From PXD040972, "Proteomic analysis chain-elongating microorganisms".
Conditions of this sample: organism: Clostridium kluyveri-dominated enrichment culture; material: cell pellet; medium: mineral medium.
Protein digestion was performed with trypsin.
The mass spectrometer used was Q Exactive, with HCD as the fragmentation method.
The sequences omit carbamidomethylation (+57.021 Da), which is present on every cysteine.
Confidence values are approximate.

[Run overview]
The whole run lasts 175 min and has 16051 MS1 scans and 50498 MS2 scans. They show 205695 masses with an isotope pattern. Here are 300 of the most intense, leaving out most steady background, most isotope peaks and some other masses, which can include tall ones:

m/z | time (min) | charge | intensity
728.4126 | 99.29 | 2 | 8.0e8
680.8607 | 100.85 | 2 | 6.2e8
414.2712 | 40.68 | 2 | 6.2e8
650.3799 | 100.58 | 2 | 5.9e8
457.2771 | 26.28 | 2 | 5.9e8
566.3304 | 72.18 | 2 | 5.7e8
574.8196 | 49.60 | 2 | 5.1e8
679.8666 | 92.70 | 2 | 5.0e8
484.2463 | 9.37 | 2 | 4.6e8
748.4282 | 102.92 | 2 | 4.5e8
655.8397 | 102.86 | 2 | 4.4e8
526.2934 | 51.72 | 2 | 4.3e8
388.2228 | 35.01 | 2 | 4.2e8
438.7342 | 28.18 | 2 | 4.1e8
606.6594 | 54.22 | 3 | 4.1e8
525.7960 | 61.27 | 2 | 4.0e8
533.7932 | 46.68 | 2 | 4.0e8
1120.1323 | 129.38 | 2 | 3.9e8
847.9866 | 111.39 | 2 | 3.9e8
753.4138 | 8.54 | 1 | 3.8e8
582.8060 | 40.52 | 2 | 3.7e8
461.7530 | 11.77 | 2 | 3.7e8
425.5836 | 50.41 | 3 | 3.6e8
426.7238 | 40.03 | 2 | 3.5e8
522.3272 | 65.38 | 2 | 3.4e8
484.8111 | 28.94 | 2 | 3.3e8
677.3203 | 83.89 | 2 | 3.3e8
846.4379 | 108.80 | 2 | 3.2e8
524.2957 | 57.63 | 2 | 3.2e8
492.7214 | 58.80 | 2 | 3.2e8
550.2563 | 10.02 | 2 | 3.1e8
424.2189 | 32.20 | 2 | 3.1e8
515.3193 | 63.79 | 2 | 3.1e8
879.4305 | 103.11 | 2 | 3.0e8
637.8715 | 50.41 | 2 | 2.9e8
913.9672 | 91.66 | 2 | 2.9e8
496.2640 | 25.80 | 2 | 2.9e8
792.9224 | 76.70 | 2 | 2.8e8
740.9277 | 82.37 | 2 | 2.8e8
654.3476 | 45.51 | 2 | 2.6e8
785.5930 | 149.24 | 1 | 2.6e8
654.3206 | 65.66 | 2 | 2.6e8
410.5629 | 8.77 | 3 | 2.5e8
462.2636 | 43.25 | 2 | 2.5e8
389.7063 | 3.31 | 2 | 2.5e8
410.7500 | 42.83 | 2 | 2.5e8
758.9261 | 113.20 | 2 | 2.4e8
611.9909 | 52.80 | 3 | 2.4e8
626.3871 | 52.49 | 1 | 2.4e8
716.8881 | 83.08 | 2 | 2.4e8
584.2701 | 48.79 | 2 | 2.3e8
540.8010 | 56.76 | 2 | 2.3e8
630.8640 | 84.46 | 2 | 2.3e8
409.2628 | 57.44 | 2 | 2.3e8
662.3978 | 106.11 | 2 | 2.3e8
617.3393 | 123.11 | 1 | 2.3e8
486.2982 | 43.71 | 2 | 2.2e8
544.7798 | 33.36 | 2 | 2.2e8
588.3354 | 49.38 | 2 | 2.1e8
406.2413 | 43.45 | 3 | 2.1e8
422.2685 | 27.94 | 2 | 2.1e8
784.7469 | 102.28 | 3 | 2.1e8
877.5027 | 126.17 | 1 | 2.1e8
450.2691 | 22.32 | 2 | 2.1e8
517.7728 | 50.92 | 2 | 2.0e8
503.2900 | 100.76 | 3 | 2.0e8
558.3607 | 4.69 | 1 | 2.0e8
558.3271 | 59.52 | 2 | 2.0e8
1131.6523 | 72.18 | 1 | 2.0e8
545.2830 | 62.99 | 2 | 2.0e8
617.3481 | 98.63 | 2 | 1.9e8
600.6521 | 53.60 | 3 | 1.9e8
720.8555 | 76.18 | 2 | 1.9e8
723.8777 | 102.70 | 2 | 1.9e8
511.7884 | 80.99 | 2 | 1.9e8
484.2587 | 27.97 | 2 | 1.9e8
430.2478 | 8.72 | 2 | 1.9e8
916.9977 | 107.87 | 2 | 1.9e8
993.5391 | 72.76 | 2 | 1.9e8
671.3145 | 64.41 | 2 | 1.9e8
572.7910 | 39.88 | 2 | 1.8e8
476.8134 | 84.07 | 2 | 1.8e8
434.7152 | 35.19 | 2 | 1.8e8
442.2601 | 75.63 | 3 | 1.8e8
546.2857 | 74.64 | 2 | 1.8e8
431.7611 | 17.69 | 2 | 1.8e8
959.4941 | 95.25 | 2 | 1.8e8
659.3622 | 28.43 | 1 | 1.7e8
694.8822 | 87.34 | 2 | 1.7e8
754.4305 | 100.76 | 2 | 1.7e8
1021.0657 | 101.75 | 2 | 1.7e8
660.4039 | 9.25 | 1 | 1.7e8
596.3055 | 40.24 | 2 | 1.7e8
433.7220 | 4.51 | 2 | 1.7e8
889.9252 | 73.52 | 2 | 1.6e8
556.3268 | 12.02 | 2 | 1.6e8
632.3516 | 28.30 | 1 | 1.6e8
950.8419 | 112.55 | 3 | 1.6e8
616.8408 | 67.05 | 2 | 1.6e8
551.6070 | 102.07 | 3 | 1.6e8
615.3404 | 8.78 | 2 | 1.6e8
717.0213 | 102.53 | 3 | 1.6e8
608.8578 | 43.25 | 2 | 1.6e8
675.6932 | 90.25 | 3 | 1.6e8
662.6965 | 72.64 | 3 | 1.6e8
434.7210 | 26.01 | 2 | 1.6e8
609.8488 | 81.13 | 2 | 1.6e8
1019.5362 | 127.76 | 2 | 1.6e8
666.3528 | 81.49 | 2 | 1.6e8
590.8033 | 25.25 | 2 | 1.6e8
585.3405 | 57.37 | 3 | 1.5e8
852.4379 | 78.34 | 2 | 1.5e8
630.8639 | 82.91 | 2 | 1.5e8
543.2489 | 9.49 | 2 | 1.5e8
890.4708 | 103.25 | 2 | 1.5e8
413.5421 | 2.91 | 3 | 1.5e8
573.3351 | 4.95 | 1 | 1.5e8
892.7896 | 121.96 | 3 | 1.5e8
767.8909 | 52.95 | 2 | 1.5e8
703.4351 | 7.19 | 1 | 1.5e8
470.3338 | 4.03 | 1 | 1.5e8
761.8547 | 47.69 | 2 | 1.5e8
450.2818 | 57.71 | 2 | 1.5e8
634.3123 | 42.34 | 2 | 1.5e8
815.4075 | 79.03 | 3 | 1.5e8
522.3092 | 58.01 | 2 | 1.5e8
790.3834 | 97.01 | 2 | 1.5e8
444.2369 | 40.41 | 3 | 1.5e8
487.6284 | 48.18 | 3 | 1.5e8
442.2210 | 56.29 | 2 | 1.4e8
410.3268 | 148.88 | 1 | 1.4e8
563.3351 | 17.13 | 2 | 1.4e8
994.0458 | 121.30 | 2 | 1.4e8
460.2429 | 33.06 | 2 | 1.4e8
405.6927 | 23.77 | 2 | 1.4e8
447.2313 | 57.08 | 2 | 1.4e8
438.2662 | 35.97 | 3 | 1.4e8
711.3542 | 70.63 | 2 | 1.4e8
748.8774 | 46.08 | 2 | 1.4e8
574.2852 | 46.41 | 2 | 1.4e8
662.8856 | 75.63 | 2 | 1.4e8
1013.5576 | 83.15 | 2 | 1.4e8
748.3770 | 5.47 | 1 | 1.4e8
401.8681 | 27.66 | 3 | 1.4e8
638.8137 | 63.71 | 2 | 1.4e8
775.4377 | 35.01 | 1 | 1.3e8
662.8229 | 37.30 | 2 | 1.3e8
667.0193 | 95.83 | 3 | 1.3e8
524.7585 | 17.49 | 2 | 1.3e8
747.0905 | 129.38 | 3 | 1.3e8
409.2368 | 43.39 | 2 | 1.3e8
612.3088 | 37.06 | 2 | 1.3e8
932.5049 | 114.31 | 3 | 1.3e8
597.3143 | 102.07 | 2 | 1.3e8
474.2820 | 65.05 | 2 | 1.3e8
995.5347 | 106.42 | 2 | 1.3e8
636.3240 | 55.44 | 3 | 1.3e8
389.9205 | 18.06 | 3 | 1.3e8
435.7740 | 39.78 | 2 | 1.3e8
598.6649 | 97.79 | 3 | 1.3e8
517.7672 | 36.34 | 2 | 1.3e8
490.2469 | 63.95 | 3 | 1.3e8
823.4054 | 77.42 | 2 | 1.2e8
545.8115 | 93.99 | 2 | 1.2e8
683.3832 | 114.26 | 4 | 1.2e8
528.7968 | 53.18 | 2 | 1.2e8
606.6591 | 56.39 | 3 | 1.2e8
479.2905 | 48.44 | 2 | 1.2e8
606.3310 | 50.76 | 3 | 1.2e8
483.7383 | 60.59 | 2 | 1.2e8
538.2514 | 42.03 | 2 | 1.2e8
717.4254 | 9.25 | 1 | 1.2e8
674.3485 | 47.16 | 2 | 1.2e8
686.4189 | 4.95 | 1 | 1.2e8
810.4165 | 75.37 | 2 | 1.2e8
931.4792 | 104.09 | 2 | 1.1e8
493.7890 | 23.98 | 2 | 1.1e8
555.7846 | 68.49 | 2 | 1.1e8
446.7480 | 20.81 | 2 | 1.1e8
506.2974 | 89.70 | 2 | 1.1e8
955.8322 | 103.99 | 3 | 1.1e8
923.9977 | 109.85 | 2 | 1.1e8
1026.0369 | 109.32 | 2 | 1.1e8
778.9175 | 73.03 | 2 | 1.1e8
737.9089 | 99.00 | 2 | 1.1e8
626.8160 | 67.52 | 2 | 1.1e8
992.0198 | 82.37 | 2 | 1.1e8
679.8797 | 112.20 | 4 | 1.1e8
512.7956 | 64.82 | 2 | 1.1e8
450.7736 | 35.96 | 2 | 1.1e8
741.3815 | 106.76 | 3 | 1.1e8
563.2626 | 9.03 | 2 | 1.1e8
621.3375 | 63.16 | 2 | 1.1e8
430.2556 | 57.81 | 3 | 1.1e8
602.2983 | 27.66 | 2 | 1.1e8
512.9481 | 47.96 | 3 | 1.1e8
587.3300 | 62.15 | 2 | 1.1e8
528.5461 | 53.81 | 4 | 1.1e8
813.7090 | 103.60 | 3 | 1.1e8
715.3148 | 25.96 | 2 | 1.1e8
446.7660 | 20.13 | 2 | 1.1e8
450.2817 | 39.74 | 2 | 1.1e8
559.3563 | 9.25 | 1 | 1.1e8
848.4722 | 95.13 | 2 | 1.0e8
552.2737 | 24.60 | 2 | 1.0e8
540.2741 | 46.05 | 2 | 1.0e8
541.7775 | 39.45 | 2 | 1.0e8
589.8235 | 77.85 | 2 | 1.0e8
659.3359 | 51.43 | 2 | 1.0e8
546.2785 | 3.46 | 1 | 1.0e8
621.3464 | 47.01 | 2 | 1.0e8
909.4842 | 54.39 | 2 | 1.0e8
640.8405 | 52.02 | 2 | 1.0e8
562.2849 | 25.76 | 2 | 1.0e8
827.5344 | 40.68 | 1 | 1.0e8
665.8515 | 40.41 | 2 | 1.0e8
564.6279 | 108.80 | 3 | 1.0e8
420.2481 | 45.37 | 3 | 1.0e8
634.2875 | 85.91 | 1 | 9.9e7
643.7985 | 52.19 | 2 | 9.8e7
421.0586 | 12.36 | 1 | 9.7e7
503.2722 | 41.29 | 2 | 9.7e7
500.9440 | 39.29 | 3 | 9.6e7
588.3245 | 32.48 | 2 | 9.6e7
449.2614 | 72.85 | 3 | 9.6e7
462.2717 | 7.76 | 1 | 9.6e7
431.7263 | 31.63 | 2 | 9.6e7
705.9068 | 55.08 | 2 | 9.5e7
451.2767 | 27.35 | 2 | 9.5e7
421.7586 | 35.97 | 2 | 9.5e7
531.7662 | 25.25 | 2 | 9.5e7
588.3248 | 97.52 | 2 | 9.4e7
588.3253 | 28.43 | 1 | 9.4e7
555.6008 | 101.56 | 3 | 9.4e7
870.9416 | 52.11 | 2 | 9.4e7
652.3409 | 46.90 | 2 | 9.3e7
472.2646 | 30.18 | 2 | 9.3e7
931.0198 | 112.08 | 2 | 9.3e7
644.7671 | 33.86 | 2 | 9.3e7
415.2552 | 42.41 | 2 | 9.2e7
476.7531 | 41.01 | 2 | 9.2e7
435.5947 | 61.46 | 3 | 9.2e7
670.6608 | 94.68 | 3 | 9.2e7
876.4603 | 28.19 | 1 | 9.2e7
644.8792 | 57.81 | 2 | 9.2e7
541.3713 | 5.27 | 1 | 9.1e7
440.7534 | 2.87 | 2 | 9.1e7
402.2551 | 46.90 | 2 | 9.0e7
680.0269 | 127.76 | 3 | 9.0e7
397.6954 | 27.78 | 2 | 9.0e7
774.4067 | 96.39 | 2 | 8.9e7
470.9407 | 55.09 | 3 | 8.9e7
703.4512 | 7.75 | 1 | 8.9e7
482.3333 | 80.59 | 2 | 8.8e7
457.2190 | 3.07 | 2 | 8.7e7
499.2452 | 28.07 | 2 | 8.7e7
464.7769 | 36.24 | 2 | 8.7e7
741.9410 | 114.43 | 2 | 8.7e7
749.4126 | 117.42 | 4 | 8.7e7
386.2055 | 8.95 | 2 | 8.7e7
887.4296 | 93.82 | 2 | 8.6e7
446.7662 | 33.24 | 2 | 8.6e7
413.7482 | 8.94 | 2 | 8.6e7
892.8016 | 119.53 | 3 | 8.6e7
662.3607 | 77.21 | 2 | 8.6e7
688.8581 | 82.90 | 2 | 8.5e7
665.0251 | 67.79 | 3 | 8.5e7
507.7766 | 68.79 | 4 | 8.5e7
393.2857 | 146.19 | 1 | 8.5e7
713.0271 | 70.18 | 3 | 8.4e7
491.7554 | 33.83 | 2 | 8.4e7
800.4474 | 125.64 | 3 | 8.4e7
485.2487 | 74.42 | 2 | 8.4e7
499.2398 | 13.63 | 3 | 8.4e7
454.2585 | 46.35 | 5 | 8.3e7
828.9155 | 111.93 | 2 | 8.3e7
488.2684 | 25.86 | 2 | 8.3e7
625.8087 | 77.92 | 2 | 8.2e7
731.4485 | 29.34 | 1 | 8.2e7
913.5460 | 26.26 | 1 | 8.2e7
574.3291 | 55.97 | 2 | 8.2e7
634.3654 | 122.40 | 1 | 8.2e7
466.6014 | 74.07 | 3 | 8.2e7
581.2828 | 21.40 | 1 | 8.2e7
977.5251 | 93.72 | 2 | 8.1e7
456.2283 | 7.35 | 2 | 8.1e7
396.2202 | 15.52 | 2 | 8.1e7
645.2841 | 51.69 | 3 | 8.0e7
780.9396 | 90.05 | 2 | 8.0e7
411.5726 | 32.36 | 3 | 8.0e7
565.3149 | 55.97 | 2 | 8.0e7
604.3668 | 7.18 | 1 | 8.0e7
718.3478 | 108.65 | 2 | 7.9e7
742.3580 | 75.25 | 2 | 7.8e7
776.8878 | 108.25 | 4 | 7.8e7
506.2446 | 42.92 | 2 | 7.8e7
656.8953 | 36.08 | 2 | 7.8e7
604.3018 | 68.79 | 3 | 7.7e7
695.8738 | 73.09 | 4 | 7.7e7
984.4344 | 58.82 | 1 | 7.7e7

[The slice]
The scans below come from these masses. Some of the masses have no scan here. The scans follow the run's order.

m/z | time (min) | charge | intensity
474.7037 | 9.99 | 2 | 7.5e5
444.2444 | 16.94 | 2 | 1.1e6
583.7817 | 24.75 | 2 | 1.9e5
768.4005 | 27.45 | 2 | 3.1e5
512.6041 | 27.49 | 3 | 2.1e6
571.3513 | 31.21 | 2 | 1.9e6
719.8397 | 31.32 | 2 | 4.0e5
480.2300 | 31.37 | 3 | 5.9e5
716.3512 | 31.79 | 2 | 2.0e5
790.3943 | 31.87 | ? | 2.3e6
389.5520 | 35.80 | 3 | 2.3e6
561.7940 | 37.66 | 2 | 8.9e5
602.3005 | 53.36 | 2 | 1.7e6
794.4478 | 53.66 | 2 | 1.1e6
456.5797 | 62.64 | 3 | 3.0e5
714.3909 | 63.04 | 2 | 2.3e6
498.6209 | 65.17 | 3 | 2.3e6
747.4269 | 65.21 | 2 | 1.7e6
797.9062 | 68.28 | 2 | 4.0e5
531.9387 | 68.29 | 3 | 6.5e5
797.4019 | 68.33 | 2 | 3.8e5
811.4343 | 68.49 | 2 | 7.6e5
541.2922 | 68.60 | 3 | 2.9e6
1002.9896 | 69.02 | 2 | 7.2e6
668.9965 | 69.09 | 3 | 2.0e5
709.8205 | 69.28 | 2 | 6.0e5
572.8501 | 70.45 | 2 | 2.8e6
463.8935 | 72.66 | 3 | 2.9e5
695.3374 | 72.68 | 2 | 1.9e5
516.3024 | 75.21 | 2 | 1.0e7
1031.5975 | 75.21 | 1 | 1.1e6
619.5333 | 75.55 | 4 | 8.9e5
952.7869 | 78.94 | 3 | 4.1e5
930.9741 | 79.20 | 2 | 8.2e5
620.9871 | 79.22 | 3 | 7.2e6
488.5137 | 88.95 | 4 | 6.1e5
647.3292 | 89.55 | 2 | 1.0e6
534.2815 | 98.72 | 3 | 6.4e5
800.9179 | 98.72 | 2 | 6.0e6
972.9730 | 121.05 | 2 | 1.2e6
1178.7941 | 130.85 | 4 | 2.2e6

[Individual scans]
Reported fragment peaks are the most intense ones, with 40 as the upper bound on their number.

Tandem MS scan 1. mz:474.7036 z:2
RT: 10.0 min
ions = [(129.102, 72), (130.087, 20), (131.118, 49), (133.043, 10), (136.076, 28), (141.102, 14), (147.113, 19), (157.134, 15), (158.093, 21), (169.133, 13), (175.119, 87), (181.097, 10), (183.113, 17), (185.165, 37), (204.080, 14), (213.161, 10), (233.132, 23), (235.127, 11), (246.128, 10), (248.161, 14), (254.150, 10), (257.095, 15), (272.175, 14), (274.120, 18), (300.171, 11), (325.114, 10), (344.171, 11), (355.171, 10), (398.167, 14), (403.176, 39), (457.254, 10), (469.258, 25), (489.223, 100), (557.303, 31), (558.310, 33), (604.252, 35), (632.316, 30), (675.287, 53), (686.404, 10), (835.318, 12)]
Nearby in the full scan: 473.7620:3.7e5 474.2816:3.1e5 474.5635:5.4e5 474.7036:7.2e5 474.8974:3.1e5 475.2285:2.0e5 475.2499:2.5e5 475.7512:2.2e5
Candidate peptides: {"LCAN[Deamidated]GPCR": "confident"}
What each peak is: {"133.043": "immonium C(cam)", "158.093": "y1-NH3", "175.119": "y1", "246.128": "a2", "274.120": "b2", "489.223": "y4", "604.252": "y5", "675.287": "y6", "835.318": "y7"}

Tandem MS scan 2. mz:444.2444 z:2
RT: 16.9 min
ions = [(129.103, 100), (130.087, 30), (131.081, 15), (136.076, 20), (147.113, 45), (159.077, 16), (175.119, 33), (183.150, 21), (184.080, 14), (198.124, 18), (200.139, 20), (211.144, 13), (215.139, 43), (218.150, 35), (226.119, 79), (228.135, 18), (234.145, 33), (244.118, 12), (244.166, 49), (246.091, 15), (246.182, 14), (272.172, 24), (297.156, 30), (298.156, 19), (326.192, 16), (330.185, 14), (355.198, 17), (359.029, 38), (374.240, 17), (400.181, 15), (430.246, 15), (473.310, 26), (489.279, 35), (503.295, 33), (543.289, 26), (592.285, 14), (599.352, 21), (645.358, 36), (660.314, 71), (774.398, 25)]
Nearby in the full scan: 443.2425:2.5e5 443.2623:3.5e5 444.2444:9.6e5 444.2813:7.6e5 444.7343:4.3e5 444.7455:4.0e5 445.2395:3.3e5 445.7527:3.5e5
Candidate peptides: {"IEGDVGAVK": "probable"}
What each peak is: {"129.103": "y1-H2O", "130.087": "y1-NH3", "147.113": "y1", "215.139": "a2", "228.135": "internal VGA", "246.182": "y2", "374.240": "y4", "473.310": "y5", "645.358": "y7", "774.398": "y8"}

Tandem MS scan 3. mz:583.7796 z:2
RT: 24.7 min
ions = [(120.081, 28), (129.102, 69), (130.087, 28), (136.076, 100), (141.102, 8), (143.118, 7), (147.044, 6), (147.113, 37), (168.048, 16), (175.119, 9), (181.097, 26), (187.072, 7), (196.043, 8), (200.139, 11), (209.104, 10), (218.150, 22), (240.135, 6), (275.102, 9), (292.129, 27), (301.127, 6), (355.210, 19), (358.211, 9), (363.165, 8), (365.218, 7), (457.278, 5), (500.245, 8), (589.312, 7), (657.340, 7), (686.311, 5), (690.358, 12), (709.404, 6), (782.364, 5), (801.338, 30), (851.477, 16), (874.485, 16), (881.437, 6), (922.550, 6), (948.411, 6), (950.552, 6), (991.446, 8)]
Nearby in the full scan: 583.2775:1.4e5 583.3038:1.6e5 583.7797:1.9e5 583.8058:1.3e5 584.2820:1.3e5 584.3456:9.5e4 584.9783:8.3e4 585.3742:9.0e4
Candidate peptides: {"RLDDGEDFAK at M+1": "confident"}
What each peak is: {"120.081": "immonium F", "129.102": "y1-H2O", "130.087": "y1-NH3", "147.113": "y1", "200.139": "y2-H2O", "218.150": "y2", "365.218": "y3", "500.245": "b4", "686.311": "b6", "801.338": "b7", "948.411": "b8", "991.446": "y9-H2O"}

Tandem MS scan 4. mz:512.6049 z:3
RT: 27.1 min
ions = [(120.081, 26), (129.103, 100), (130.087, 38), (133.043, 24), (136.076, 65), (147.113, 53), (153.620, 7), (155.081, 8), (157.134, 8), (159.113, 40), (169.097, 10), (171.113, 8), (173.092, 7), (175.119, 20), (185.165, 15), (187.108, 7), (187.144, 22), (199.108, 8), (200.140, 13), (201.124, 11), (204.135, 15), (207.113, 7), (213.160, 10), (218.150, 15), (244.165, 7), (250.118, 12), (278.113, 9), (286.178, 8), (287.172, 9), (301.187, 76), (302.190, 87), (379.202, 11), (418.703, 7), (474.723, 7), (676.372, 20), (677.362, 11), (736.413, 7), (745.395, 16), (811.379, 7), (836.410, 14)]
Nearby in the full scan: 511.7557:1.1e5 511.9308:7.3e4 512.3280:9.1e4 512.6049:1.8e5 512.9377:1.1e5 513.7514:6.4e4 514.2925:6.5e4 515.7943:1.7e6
Candidate peptides: {"KGAYNYNHALSVAK": "probable"}
What each peak is: {"129.103": "y1-H2O", "130.087": "y1-NH3", "136.076": "immonium Y", "147.113": "y1", "159.113": "y3^2", "169.097": "b2-NH3", "200.140": "y2-H2O", "201.124": "y2-NH3", "218.150": "y2", "286.178": "y6-NH3^2", "474.723": "b8^2", "811.379": "b7"}

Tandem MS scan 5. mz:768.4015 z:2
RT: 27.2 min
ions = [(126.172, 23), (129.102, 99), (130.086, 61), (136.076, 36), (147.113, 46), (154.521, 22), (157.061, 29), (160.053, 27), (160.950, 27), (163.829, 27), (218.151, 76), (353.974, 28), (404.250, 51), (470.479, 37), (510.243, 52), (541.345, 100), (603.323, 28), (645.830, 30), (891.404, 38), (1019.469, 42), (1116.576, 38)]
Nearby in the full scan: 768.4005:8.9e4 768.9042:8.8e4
Candidate peptides: {"KGAYNYNHALSVAK": "probable"}
What each peak is: {"129.102": "y1-H2O", "130.086": "y1-NH3", "136.076": "immonium Y", "147.113": "y1", "218.151": "y2", "404.250": "y4", "510.243": "b9^2", "1019.469": "b9", "1116.576": "y10"}

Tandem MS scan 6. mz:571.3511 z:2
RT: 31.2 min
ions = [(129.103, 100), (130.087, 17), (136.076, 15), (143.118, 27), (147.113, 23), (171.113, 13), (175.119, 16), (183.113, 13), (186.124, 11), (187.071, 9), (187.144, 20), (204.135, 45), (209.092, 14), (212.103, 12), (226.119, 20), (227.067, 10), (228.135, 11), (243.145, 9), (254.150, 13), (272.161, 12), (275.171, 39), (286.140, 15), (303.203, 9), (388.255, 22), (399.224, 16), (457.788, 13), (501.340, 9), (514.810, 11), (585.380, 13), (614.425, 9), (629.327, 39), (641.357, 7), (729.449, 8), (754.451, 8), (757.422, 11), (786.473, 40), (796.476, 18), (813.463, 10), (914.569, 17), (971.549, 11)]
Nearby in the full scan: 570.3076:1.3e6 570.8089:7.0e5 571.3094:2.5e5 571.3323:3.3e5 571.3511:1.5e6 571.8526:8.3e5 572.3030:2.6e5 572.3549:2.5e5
Candidate peptides: {"INKGDIIIAGK": "confident"}
What each peak is: {"129.103": "y1-H2O", "130.087": "y1-NH3", "147.113": "y1", "186.124": "y2-H2O", "204.135": "y2", "228.135": "b2", "275.171": "y3", "286.140": "internal GDI", "388.255": "y4", "399.224": "internal GDII", "457.788": "y9^2", "501.340": "y5", "514.810": "y10^2", "614.425": "y6", "641.357": "b6", "729.449": "y7", "754.451": "b7", "786.473": "y8", "914.569": "y9"}

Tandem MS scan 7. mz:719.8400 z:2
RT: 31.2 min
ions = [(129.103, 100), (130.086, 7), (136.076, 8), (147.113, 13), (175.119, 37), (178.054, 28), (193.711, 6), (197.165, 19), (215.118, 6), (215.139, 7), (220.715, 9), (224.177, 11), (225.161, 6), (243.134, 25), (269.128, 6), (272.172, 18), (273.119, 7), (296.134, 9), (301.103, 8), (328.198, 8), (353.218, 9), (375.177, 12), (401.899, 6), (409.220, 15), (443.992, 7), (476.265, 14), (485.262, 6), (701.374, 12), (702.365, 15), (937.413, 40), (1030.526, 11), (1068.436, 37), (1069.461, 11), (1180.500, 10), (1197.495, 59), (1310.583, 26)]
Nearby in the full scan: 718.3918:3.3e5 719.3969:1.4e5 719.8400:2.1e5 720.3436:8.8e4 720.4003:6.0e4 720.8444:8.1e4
Candidate peptides: {"KLEMGNNNESFR": "confident"}
What each peak is: {"175.119": "y1", "224.177": "b2-H2O", "225.161": "b2-NH3", "353.218": "b3-H2O", "409.220": "y3", "937.413": "y8", "1197.495": "y10", "1310.583": "y11"}

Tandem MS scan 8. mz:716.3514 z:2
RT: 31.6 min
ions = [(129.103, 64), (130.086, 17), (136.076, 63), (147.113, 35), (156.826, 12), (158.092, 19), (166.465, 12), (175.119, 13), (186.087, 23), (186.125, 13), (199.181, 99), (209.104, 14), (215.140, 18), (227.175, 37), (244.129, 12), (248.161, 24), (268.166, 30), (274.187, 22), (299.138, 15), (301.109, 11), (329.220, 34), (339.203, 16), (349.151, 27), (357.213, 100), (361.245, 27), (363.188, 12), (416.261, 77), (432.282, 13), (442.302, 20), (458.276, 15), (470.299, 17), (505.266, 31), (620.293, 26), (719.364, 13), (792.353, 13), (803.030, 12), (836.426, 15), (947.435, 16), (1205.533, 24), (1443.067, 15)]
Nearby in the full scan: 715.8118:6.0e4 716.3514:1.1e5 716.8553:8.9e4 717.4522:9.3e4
Candidate peptides: {"LIEENNVDAASEK": "confident"}
What each peak is: {"129.103": "y1-H2O", "130.086": "y1-NH3", "147.113": "y1", "199.181": "a2", "227.175": "b2", "363.188": "y3", "505.266": "y5", "620.293": "y6", "719.364": "y7", "947.435": "y9", "1205.533": "y11"}

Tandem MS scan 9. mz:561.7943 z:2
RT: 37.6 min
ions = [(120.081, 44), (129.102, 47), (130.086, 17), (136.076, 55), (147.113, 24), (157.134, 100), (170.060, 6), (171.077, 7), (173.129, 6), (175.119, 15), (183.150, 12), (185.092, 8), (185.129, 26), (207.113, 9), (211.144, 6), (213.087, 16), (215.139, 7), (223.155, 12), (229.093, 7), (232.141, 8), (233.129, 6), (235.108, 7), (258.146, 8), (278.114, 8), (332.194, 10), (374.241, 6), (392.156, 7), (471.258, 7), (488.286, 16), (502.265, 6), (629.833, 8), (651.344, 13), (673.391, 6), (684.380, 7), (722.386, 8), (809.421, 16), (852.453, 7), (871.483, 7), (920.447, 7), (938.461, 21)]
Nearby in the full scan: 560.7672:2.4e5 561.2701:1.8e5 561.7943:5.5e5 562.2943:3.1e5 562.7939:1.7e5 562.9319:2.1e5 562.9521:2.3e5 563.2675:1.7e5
Candidate peptides: {"AIESAYNNLK": "confident"}
What each peak is: {"129.102": "y1-H2O", "130.086": "y1-NH3", "136.076": "immonium Y", "147.113": "y1", "157.134": "a2", "185.129": "b2", "207.113": "internal AY-CO", "229.093": "internal NN", "235.108": "internal AY", "278.114": "internal YN", "374.241": "y3", "392.156": "internal YNN", "471.258": "y4-NH3", "488.286": "y4", "651.344": "y5", "722.386": "y6", "809.421": "y7", "920.447": "y8-H2O", "938.461": "y8"}

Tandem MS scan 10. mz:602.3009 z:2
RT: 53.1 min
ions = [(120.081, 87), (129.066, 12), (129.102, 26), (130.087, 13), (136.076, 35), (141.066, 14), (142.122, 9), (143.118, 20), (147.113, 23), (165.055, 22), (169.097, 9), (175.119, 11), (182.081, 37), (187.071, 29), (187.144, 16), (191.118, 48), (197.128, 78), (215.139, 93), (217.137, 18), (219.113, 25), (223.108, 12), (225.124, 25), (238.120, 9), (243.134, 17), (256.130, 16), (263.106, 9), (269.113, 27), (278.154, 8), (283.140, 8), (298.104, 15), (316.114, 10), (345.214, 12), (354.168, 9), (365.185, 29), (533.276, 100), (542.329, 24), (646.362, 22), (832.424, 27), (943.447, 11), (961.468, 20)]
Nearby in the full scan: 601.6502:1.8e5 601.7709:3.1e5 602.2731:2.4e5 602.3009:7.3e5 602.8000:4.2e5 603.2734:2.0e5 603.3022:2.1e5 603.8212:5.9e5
Candidate peptides: {"ELEGELPASMK": "confident"}
What each peak is: {"129.102": "y1-H2O", "130.087": "y1-NH3", "147.113": "y1", "215.139": "a2", "225.124": "b2-H2O", "238.120": "internal PAS-H2O", "243.134": "b2", "256.130": "internal PAS", "278.154": "y2", "298.104": "internal EGE-H2O", "316.114": "internal EGE", "354.168": "b3-H2O", "365.185": "y3", "533.276": "y5", "646.362": "y6", "832.424": "y8", "943.447": "y9-H2O", "961.468": "y9"}

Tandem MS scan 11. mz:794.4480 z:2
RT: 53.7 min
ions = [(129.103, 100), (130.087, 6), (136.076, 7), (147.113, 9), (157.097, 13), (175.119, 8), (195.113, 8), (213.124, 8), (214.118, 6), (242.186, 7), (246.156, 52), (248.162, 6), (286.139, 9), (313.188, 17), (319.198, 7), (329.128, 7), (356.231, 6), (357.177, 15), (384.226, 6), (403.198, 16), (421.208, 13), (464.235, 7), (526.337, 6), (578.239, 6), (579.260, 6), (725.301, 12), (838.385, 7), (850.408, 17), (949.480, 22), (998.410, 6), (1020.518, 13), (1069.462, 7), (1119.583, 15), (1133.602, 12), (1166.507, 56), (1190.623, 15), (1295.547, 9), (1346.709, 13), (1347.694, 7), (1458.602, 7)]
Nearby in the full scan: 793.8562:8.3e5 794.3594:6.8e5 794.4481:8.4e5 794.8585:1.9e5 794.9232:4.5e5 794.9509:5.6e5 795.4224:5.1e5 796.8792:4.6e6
Candidate peptides: {"IKGVAGIVGCSNLTAK": "confident"}
What each peak is: {"129.103": "y1-H2O", "130.087": "y1-NH3", "147.113": "y1", "242.186": "b2", "319.198": "y3", "356.231": "internal KGVA", "526.337": "b6", "850.408": "y8", "949.480": "y9", "1119.583": "y11", "1190.623": "y12", "1346.709": "y14"}
Apparently also in the isolation window: KYEPACIFCGDAR [z=2] - y1 175.119, y2 246.156, b3 421.208, y5 578.239, y6 725.301, y7 838.385, y9 1069.462, y10 1166.507, y11 1295.547

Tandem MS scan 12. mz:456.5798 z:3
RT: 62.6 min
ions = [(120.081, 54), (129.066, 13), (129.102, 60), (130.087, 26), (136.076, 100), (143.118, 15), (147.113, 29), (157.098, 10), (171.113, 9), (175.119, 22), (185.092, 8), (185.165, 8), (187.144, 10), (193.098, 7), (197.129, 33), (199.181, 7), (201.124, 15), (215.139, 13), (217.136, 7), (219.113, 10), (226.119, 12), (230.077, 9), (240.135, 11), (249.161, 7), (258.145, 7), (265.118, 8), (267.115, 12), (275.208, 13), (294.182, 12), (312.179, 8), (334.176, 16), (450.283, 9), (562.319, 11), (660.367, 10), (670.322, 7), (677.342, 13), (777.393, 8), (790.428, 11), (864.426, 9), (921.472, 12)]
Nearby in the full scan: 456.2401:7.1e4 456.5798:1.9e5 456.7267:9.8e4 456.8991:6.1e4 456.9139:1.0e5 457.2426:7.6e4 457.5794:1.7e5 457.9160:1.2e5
Candidate peptides: {"IGLYMIDSAEKK": "confident"}
What each peak is: {"129.102": "y1-H2O", "130.087": "y1-NH3", "136.076": "immonium Y", "143.118": "a2", "147.113": "y1", "171.113": "b2", "275.208": "y2", "334.176": "internal GLY", "562.319": "y5", "677.342": "y6", "790.428": "y7", "921.472": "y8"}

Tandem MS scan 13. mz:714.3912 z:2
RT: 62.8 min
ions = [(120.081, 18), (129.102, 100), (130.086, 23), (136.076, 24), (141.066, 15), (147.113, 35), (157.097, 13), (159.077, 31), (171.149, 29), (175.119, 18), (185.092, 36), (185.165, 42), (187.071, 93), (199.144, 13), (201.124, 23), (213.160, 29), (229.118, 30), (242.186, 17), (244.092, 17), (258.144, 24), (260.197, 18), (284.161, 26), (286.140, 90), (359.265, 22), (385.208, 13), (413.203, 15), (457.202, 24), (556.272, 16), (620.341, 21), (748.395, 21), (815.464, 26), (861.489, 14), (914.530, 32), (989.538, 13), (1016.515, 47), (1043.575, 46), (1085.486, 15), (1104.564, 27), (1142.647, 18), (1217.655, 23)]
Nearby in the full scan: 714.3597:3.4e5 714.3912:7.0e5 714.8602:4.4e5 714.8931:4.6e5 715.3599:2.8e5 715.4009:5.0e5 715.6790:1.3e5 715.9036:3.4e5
Candidate peptides: {"GEVVEVNENVVIK": "confident"}
What each peak is: {"129.102": "y1-H2O", "130.086": "y1-NH3", "147.113": "y1", "159.077": "a2", "171.149": "internal VV-CO", "185.165": "internal VI-CO", "187.071": "b2", "199.144": "internal VV", "201.124": "internal EV-CO", "213.160": "internal VI", "229.118": "internal EV", "242.186": "y2-H2O", "244.092": "internal NE", "258.144": "a3", "260.197": "y2", "286.140": "b3", "359.265": "y3", "385.208": "b4", "457.202": "internal VNEN", "815.464": "y7", "914.530": "y8", "1043.575": "y9", "1142.647": "y10"}

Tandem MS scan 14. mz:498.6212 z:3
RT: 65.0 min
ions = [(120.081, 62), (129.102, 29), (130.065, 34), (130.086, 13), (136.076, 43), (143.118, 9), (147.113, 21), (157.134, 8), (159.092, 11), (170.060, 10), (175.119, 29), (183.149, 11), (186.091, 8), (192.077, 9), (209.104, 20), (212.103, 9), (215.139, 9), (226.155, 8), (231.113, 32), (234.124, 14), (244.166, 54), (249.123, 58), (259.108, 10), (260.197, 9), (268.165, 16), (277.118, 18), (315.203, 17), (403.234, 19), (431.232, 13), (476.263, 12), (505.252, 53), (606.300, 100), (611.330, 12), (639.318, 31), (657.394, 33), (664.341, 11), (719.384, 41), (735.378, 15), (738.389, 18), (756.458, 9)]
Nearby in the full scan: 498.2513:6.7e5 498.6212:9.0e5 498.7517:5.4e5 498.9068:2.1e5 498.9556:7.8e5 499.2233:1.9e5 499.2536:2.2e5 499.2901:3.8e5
Candidate peptides: {"AHPLGYVVGTALAPK": "confident"}
What each peak is: {"129.102": "y1-H2O", "130.086": "y1-NH3", "136.076": "immonium Y", "147.113": "y1", "209.104": "b2", "226.155": "y2-H2O", "244.166": "y2", "268.165": "internal PLG", "315.203": "y3", "431.232": "internal PLGY", "476.263": "b5", "611.330": "a6", "639.318": "b6", "657.394": "y7", "738.389": "b7", "756.458": "y8"}

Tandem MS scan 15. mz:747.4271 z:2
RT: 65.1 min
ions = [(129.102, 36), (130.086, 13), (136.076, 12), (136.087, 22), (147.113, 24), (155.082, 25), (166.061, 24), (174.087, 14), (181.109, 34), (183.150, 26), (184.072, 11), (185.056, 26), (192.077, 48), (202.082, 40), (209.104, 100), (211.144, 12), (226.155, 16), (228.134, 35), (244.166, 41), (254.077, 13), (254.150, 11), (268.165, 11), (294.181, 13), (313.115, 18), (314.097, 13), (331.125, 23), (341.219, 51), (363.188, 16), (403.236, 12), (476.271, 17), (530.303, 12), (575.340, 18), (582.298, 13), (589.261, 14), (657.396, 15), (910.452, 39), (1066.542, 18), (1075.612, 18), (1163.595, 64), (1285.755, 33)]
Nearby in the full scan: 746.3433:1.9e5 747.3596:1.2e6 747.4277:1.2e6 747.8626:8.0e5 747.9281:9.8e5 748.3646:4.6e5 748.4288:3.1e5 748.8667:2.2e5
The same neutral mass as scan 14, in a different charge state and at about the same time. Recurring here: that scan's b2, b5, y1, y2 and y7.
Candidate peptides: {"AHPLGYVVGTALAPK": "probable"}
What each peak is: {"129.102": "y1-H2O", "130.086": "y1-NH3", "136.076": "immonium Y", "147.113": "y1", "181.109": "a2", "209.104": "b2", "226.155": "y2-H2O", "244.166": "y2", "268.165": "internal PLG", "476.271": "b5", "530.303": "internal PLGYV", "657.396": "y7", "1075.612": "y11", "1285.755": "y13"}
Apparently also in the isolation window: NSEPGVGYDVLTDK [z=2] - b2 202.082, b3 331.125, y3 363.188, y5 575.340, y8 910.452, y10 1066.542, y11 1163.595

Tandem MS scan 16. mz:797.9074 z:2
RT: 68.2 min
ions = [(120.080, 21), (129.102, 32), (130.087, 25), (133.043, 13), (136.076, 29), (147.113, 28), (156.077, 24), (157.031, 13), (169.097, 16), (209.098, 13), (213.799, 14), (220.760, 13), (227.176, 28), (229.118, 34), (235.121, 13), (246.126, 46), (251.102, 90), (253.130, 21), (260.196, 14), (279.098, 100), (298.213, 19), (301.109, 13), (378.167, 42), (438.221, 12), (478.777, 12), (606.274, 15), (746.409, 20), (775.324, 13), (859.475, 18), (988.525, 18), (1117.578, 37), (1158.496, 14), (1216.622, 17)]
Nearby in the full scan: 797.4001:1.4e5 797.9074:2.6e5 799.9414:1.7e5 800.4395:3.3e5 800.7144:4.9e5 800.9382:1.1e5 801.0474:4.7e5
Candidate peptides: {"DYVVEELKEDNIK at M+1": "confident"}
What each peak is: {"129.102": "y1-H2O", "130.087": "y1-NH3", "136.076": "immonium Y", "147.113": "y1", "229.118": "internal VE", "251.102": "a2", "260.196": "y2", "279.098": "b2", "378.167": "b3", "606.274": "b5", "746.409": "y6", "859.475": "y7", "988.525": "y8", "1117.578": "y9", "1216.622": "y10"}

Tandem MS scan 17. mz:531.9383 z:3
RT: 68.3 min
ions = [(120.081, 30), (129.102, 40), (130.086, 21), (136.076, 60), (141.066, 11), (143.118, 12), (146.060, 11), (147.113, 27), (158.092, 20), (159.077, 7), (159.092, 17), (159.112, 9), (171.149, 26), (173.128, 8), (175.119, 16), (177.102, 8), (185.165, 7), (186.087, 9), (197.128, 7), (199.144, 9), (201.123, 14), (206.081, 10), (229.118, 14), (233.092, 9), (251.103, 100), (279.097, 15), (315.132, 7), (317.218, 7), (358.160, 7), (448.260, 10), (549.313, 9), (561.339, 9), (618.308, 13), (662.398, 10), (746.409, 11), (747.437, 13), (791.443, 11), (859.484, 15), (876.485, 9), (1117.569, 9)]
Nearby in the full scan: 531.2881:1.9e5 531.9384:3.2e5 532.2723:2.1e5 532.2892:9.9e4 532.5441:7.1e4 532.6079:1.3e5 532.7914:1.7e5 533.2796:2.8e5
Candidate peptides: {"DYVVEELKEDNIK": "confident"}
What each peak is: {"129.102": "y1-H2O", "130.086": "y1-NH3", "136.076": "immonium Y", "147.113": "y1", "171.149": "internal VV-CO", "199.144": "internal VV", "201.123": "internal VE-CO", "229.118": "internal VE", "251.103": "a2", "279.097": "b2", "358.160": "internal VEE", "618.308": "y5", "746.409": "y6", "859.484": "y7", "1117.569": "y9"}

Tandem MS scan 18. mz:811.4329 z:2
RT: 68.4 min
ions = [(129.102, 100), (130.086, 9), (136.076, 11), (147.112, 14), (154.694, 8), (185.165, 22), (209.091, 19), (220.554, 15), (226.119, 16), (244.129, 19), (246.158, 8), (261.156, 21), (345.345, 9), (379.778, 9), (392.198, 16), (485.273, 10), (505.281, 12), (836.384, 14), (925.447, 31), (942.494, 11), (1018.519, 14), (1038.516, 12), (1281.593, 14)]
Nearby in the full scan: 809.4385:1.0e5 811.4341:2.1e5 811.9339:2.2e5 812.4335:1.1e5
Candidate peptides: {"VLKDQIGYEALMNK": "confident"}
What each peak is: {"129.102": "y1-H2O", "130.086": "y1-NH3", "136.076": "immonium Y", "147.112": "y1", "185.165": "a2", "244.129": "y2-NH3", "261.156": "y2", "392.198": "y3", "485.273": "internal LKDQ", "505.281": "y4", "925.447": "y8"}

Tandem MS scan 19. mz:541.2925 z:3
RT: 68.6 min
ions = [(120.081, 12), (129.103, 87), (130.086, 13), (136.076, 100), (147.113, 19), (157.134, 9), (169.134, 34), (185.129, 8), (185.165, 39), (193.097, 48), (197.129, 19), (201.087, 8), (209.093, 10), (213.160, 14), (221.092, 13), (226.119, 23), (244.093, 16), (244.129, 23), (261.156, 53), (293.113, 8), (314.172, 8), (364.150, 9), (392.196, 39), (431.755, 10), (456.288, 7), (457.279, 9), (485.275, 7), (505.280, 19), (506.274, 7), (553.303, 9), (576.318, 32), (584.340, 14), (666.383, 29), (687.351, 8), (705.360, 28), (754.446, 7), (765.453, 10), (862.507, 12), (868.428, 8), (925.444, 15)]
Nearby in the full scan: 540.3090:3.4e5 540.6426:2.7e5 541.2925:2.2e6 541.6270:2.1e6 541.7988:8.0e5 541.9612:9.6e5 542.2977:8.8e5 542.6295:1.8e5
The same neutral mass as scan 18, at another charge and at about the same time. The peaks in common include that scan's y1, y2, y3, y4 and y8.
Candidate peptides: {"VLKDQIGYEALMNK": "confident"}
What each peak is: {"129.103": "y1-H2O", "130.086": "y1-NH3", "136.076": "immonium Y", "147.113": "y1", "157.134": "internal AL-CO", "185.129": "internal AL", "185.165": "a2", "193.097": "internal GY-CO", "201.087": "internal EA", "213.160": "b2", "221.092": "internal GY", "244.093": "internal DQ", "244.129": "y2-NH3", "261.156": "y2", "293.113": "internal YE", "314.172": "internal EAL", "364.150": "internal YEA", "392.196": "y3", "485.275": "internal LKDQ", "505.280": "y4", "576.318": "y5", "584.340": "b5", "687.351": "y6-H2O", "705.360": "y6", "754.446": "b7", "868.428": "y7", "925.444": "y8"}

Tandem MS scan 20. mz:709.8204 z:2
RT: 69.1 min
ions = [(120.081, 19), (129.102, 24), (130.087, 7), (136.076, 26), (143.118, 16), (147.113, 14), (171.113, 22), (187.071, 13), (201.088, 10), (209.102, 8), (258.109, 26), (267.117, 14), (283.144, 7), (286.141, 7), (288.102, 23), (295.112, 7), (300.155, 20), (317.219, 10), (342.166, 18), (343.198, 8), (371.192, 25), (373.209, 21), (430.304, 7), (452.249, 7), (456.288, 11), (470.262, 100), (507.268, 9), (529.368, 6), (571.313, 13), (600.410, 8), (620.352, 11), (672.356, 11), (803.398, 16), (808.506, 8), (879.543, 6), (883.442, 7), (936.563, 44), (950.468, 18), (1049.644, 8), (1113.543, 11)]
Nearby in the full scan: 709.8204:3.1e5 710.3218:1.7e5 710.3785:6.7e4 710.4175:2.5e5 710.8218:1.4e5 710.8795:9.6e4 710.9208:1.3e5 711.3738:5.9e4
Candidate peptides: {"SSMYFMTTPPEK": "confident"}
What each peak is: {"120.081": "immonium F", "129.102": "y1-H2O", "130.087": "y1-NH3", "136.076": "immonium Y", "147.113": "y1", "267.117": "internal MY-CO", "288.102": "b3-H2O", "295.112": "internal MY", "373.209": "y3", "452.249": "y4-H2O", "470.262": "y4", "571.313": "y5", "672.356": "y6", "803.398": "y7", "950.468": "y8"}
Apparently also in the isolation window: IGEAIGAAHAVIGLK [z=2] - b2 171.113, b3 300.155, y3 317.219, b4 371.192, y4 430.304, y5 529.368, y6 600.410, y8 808.506, y9 879.543, y10 936.563, y11 1049.644

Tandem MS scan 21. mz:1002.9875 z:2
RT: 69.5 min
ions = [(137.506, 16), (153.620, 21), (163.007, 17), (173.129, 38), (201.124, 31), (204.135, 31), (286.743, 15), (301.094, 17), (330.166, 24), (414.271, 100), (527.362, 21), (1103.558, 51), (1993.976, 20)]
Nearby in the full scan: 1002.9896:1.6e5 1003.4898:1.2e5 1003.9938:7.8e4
Candidate peptides: {"SLENSGTNVTGTSDDLPIGK": "probable"}
What each peak is: {"173.129": "a2", "201.124": "b2", "204.135": "y2", "330.166": "b3", "414.271": "y4", "527.362": "y5", "1103.558": "y11"}

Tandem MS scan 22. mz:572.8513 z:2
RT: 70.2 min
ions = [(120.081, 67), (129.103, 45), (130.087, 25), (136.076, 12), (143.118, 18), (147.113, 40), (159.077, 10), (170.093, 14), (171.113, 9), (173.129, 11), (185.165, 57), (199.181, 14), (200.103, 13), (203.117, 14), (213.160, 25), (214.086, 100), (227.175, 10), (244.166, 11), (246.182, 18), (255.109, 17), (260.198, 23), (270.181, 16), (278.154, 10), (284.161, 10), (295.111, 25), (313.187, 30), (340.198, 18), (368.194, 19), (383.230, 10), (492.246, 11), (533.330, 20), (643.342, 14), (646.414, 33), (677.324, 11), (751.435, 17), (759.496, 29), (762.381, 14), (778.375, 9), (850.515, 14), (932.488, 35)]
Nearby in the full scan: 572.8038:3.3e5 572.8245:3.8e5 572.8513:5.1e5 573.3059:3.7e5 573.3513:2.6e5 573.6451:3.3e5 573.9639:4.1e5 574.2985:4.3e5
Candidate peptides: {"GGTGLIITSVVK": "probable"}
What each peak is: {"129.103": "y1-H2O", "130.087": "y1-NH3", "147.113": "y1", "246.182": "y2", "255.109": "b4-H2O", "368.194": "b5-H2O", "533.330": "y5", "646.414": "y6", "759.496": "y7"}

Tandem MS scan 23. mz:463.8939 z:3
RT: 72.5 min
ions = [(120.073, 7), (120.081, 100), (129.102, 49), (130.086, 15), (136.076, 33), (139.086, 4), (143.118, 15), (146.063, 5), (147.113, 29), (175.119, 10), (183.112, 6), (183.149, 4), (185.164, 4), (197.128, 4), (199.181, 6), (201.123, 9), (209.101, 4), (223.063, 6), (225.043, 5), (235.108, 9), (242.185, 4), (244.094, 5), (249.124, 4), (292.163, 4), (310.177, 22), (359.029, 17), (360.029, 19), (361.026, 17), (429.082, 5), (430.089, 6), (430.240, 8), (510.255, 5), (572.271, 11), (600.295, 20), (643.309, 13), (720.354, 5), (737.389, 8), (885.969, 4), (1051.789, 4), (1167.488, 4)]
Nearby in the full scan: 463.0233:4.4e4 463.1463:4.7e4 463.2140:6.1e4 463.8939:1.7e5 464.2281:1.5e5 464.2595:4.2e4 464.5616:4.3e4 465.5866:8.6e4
Candidate peptides: {"KLNEDFADFYK": "confident"}
What each peak is: {"120.081": "immonium F", "129.102": "y1-H2O", "130.086": "y1-NH3", "136.076": "immonium Y", "147.113": "y1", "242.185": "b2", "244.094": "internal NE", "292.163": "y2-H2O", "310.177": "y2", "572.271": "y4", "600.295": "b5", "643.309": "y5"}

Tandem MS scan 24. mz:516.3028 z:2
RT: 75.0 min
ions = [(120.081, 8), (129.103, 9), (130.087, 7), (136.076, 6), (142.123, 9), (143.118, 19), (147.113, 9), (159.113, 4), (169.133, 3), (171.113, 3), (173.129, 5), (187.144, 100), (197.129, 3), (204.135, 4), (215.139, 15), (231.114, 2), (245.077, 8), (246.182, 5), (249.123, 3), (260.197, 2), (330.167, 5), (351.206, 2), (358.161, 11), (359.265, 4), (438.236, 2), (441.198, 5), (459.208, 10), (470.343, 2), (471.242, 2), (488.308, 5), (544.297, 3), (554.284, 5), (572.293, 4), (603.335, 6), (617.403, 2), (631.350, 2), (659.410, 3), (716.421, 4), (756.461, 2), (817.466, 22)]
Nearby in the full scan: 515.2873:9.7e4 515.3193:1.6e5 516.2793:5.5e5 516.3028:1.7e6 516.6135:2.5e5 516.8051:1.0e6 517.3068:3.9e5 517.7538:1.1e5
Candidate peptides: {"TITIDELVK": "confident"}
What each peak is: {"129.103": "y1-H2O", "130.087": "y1-NH3", "147.113": "y1", "187.144": "a2", "197.129": "b2-H2O", "215.139": "b2", "245.077": "internal DE", "246.182": "y2", "330.167": "internal TID", "358.161": "internal IDE", "359.265": "y3", "459.208": "internal TIDE", "471.242": "internal IDEL", "488.308": "y4", "544.297": "b5", "603.335": "y5", "716.421": "y6", "817.466": "y7"}

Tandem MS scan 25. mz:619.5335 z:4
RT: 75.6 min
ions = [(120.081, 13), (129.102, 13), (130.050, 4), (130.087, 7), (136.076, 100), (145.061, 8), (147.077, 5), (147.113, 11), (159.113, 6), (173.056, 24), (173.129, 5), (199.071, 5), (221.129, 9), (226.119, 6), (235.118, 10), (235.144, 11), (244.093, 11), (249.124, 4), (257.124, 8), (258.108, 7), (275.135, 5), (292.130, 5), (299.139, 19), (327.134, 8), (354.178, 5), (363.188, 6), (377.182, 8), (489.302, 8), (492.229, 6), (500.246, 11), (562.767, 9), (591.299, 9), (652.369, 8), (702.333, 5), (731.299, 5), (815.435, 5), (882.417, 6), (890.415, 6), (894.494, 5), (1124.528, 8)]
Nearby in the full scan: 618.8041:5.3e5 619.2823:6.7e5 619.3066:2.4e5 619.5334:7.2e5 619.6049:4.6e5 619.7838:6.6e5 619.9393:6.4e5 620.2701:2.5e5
Candidate peptides: {"YVSGHFGHCEGFTIYQVESEK at M+1": "probable"}
What each peak is: {"120.081": "immonium F", "129.102": "y1-H2O", "130.087": "y1-NH3", "136.076": "immonium Y", "145.061": "internal SG", "147.113": "y1", "221.129": "internal FT-CO", "235.144": "a2", "249.124": "internal FT", "292.130": "internal YQ", "363.188": "y3", "492.229": "y4", "591.299": "y5", "702.333": "y6-NH3", "731.299": "b13-H2O^2", "882.417": "y7"}

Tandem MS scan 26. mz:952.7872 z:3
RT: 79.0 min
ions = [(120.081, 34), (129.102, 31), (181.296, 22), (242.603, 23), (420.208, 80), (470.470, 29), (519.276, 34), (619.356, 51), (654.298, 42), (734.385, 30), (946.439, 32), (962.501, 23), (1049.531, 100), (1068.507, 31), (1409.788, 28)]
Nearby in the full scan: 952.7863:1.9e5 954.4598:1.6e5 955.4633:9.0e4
Candidate peptides: {"ICATHAGITVGEDGASHQSVEDISLMR at M+2": "possible"}
What each peak is: {"619.356": "y5", "654.298": "b6", "734.385": "y6", "946.439": "precursor-NH3^3", "962.501": "y8", "1049.531": "y9"}

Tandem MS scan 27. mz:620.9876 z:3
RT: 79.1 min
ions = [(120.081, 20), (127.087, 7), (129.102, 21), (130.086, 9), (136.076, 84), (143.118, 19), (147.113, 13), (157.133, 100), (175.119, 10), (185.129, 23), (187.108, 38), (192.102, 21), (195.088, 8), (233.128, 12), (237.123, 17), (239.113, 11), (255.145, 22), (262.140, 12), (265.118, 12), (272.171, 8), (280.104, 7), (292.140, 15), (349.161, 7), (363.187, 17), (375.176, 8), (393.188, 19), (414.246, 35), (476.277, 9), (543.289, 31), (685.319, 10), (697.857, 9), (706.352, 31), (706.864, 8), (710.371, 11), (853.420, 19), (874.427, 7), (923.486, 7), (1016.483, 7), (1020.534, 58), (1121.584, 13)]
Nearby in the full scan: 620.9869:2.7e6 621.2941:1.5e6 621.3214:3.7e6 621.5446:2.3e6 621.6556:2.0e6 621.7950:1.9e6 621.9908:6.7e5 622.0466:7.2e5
Candidate peptides: {"AIYTPGHTPGGVSFLTDK": "confident"}
What each peak is: {"120.081": "immonium F", "129.102": "y1-H2O", "130.086": "y1-NH3", "136.076": "immonium Y", "147.113": "y1", "157.133": "a2", "185.129": "b2", "187.108": "internal VS", "195.088": "internal GH", "237.123": "internal YT-CO", "239.113": "internal HT", "262.140": "y2", "265.118": "internal YT", "292.140": "internal PGH", "363.187": "y3", "393.188": "internal TPGH", "476.277": "y4", "697.857": "y14-H2O^2", "706.864": "y14^2", "710.371": "y6", "923.486": "y9", "1020.534": "y10", "1121.584": "y11"}

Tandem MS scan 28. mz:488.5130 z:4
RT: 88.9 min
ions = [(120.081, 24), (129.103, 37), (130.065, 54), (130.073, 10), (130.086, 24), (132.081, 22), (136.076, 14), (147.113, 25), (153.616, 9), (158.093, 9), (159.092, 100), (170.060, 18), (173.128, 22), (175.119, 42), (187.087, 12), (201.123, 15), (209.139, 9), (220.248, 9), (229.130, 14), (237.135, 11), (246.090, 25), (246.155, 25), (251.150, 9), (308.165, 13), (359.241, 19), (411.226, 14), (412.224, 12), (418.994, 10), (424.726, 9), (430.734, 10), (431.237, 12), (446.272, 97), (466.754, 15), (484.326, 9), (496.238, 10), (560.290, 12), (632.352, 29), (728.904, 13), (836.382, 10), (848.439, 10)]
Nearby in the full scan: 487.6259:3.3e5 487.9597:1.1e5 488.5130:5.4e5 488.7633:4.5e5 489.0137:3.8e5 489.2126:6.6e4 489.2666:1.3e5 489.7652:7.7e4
Candidate peptides: {"MNIHVVRPGDSIWSIAR": "confident"}
What each peak is: {"158.093": "y1-NH3", "159.092": "immonium W", "173.128": "internal SI-CO", "175.119": "y1", "201.123": "internal SI", "209.139": "internal HV-CO", "229.130": "y2-NH3", "237.135": "internal HV", "246.090": "b2", "246.155": "y2", "251.150": "internal IH", "308.165": "y5-NH3^2", "359.241": "y3", "446.272": "y4", "496.238": "b4", "560.290": "b10^2", "632.352": "y5"}

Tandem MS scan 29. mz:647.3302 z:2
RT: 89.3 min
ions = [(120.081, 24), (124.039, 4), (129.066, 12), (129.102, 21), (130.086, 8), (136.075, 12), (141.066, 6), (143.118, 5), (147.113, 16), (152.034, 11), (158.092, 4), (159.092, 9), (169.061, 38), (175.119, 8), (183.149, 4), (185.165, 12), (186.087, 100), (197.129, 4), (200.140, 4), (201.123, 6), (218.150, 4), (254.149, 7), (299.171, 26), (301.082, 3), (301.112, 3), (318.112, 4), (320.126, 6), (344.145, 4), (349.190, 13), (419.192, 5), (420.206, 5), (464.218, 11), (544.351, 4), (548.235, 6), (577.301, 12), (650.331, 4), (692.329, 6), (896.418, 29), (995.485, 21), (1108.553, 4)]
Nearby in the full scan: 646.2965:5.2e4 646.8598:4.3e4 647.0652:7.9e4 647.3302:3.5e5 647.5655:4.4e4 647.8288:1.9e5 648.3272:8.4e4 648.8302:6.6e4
Candidate peptides: {"GQIVGFDIDMAK": "confident"}
What each peak is: {"120.081": "immonium F", "129.102": "y1-H2O", "130.086": "y1-NH3", "147.113": "y1", "158.092": "a2", "169.061": "b2-NH3", "186.087": "b2", "200.140": "y2-H2O", "201.123": "y2-NH3", "218.150": "y2", "299.171": "b3", "318.112": "internal DMA", "320.126": "internal GFD", "344.145": "internal DID", "349.190": "y3", "419.192": "internal VGFD", "420.206": "y7^2", "464.218": "y4", "577.301": "y5", "692.329": "y6", "896.418": "y8", "995.485": "y9"}

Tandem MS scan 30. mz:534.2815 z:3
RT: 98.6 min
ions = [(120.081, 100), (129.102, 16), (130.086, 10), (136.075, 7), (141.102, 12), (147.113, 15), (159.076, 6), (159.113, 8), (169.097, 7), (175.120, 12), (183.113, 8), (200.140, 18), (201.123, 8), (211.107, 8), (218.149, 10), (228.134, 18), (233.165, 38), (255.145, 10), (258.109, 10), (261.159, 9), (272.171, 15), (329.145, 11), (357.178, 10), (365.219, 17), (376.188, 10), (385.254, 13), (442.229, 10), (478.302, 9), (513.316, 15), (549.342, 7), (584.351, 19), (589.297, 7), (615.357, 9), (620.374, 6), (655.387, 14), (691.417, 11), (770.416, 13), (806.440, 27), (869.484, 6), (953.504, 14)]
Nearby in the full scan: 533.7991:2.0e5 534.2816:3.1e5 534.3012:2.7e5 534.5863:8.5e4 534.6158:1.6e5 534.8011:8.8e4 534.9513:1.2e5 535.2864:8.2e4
Candidate peptides: {"NLEFVEVDAAQLPR": "confident"}
What each peak is: {"120.081": "immonium F", "175.120": "y1", "200.140": "a2", "211.107": "b2-NH3", "228.134": "b2", "255.145": "y2-NH3", "258.109": "internal DAA", "272.171": "y2", "357.178": "b3", "385.254": "y3", "513.316": "y4", "584.351": "y5", "655.387": "y6", "770.416": "y7", "869.484": "y8"}
Apparently also in the isolation window: IFDAAALFAK [z=2] - y1 147.113, y2 218.149, b2 261.159, y3 365.219, b3 376.188, y4 478.302, y5 549.342, b6 589.297, y6 620.374, y7 691.417, y8 806.440, y9 953.504

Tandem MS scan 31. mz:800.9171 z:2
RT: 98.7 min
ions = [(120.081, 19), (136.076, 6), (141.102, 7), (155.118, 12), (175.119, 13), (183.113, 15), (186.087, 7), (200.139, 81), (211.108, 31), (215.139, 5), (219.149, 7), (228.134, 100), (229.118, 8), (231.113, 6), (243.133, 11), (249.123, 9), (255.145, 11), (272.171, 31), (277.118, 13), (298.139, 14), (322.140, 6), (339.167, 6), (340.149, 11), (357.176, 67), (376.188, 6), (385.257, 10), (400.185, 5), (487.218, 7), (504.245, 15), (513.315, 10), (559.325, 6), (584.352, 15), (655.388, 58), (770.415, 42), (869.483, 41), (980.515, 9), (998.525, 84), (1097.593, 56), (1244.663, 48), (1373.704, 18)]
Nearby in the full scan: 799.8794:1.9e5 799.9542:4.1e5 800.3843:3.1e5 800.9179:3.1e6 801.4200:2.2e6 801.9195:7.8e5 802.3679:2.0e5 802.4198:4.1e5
The same neutral mass as scan 30, at another charge and at about the same time. Recurring here: that scan's y1, y2, y3, y4, y5, y6, y7 and y8.
Candidate peptides: {"NLEFVEVDAAQLPR": "confident"}
What each peak is: {"120.081": "immonium F", "175.119": "y1", "200.139": "a2", "211.108": "b2-NH3", "215.139": "internal LE-CO", "228.134": "b2", "229.118": "internal VE", "243.133": "internal LE", "249.123": "internal EF-CO", "255.145": "y2-NH3", "272.171": "y2", "277.118": "internal EF", "339.167": "b3-H2O", "340.149": "b3-NH3", "357.176": "b3", "376.188": "internal EFV", "385.257": "y3", "487.218": "b4-NH3", "504.245": "b4", "513.315": "y4", "584.352": "y5", "655.388": "y6", "770.415": "y7", "869.483": "y8", "980.515": "y9-H2O", "998.525": "y9", "1097.593": "y10", "1244.663": "y11", "1373.704": "y12"}

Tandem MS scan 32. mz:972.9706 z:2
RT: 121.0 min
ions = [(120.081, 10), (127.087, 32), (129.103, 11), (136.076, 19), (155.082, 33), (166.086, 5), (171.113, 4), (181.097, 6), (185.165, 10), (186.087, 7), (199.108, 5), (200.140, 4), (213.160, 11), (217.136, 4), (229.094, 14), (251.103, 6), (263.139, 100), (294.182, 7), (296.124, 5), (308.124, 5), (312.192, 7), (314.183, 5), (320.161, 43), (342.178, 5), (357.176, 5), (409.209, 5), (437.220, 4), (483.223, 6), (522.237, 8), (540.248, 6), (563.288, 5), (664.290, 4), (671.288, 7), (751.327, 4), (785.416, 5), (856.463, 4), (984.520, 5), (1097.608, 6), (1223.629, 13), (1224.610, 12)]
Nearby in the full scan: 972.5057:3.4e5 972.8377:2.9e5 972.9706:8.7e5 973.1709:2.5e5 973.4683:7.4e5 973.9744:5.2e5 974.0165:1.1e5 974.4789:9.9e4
Candidate peptides: {"IVSYGSAGLDPTIMGYGPF": "probable"}
What each peak is: {"120.081": "immonium F", "127.087": "internal GP-CO", "136.076": "immonium Y", "155.082": "internal GP", "166.086": "y1", "171.113": "internal GL", "181.097": "internal PT-H2O", "185.165": "a2", "199.108": "internal PT", "213.160": "b2", "251.103": "internal SY", "263.139": "y2", "294.182": "internal PTI-H2O", "308.124": "internal SYG", "312.192": "internal PTI", "320.161": "y3", "357.176": "internal AGLD", "483.223": "y4", "540.248": "y5", "671.288": "y6"}

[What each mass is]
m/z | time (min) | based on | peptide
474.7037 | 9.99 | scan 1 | LCAN[Deamidated]GPCR
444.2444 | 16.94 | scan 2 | IEGDVGAVK
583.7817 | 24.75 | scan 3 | RLDDGEDFAK at M+1
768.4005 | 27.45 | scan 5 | KGAYNYNHALSVAK
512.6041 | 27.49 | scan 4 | KGAYNYNHALSVAK
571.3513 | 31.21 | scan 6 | INKGDIIIAGK
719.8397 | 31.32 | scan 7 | KLEMGNNNESFR
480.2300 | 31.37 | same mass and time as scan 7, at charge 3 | KLEMGNNNESFR
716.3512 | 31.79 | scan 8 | LIEENNVDAASEK
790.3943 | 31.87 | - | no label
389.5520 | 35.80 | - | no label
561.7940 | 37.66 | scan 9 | AIESAYNNLK
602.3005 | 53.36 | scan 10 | ELEGELPASMK
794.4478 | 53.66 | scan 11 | IKGVAGIVGCSNLTAK
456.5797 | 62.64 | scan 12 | IGLYMIDSAEKK
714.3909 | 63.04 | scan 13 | GEVVEVNENVVIK
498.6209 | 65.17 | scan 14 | AHPLGYVVGTALAPK
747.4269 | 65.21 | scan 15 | AHPLGYVVGTALAPK
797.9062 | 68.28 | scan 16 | DYVVEELKEDNIK at M+1
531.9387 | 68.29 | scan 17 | DYVVEELKEDNIK
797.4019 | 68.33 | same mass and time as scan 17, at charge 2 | DYVVEELKEDNIK
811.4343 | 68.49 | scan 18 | VLKDQIGYEALMNK
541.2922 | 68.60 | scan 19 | VLKDQIGYEALMNK
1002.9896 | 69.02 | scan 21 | SLENSGTNVTGTSDDLPIGK
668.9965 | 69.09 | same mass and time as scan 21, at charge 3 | SLENSGTNVTGTSDDLPIGK
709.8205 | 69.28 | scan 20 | SSMYFMTTPPEK
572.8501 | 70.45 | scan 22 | GGTGLIITSVVK
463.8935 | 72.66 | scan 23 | KLNEDFADFYK
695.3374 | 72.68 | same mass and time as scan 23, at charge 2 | KLNEDFADFYK
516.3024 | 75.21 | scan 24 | TITIDELVK
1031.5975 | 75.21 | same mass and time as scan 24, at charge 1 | TITIDELVK
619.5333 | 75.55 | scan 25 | YVSGHFGHCEGFTIYQVESEK at M+1
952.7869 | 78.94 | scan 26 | ICATHAGITVGEDGASHQSVEDISLMR at M+2 (uncertain)
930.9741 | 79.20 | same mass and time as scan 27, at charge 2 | AIYTPGHTPGGVSFLTDK
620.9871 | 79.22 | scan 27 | AIYTPGHTPGGVSFLTDK
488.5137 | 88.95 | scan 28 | MNIHVVRPGDSIWSIAR
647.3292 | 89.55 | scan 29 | GQIVGFDIDMAK
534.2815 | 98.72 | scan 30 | NLEFVEVDAAQLPR
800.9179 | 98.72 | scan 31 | NLEFVEVDAAQLPR
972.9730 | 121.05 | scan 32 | IVSYGSAGLDPTIMGYGPF
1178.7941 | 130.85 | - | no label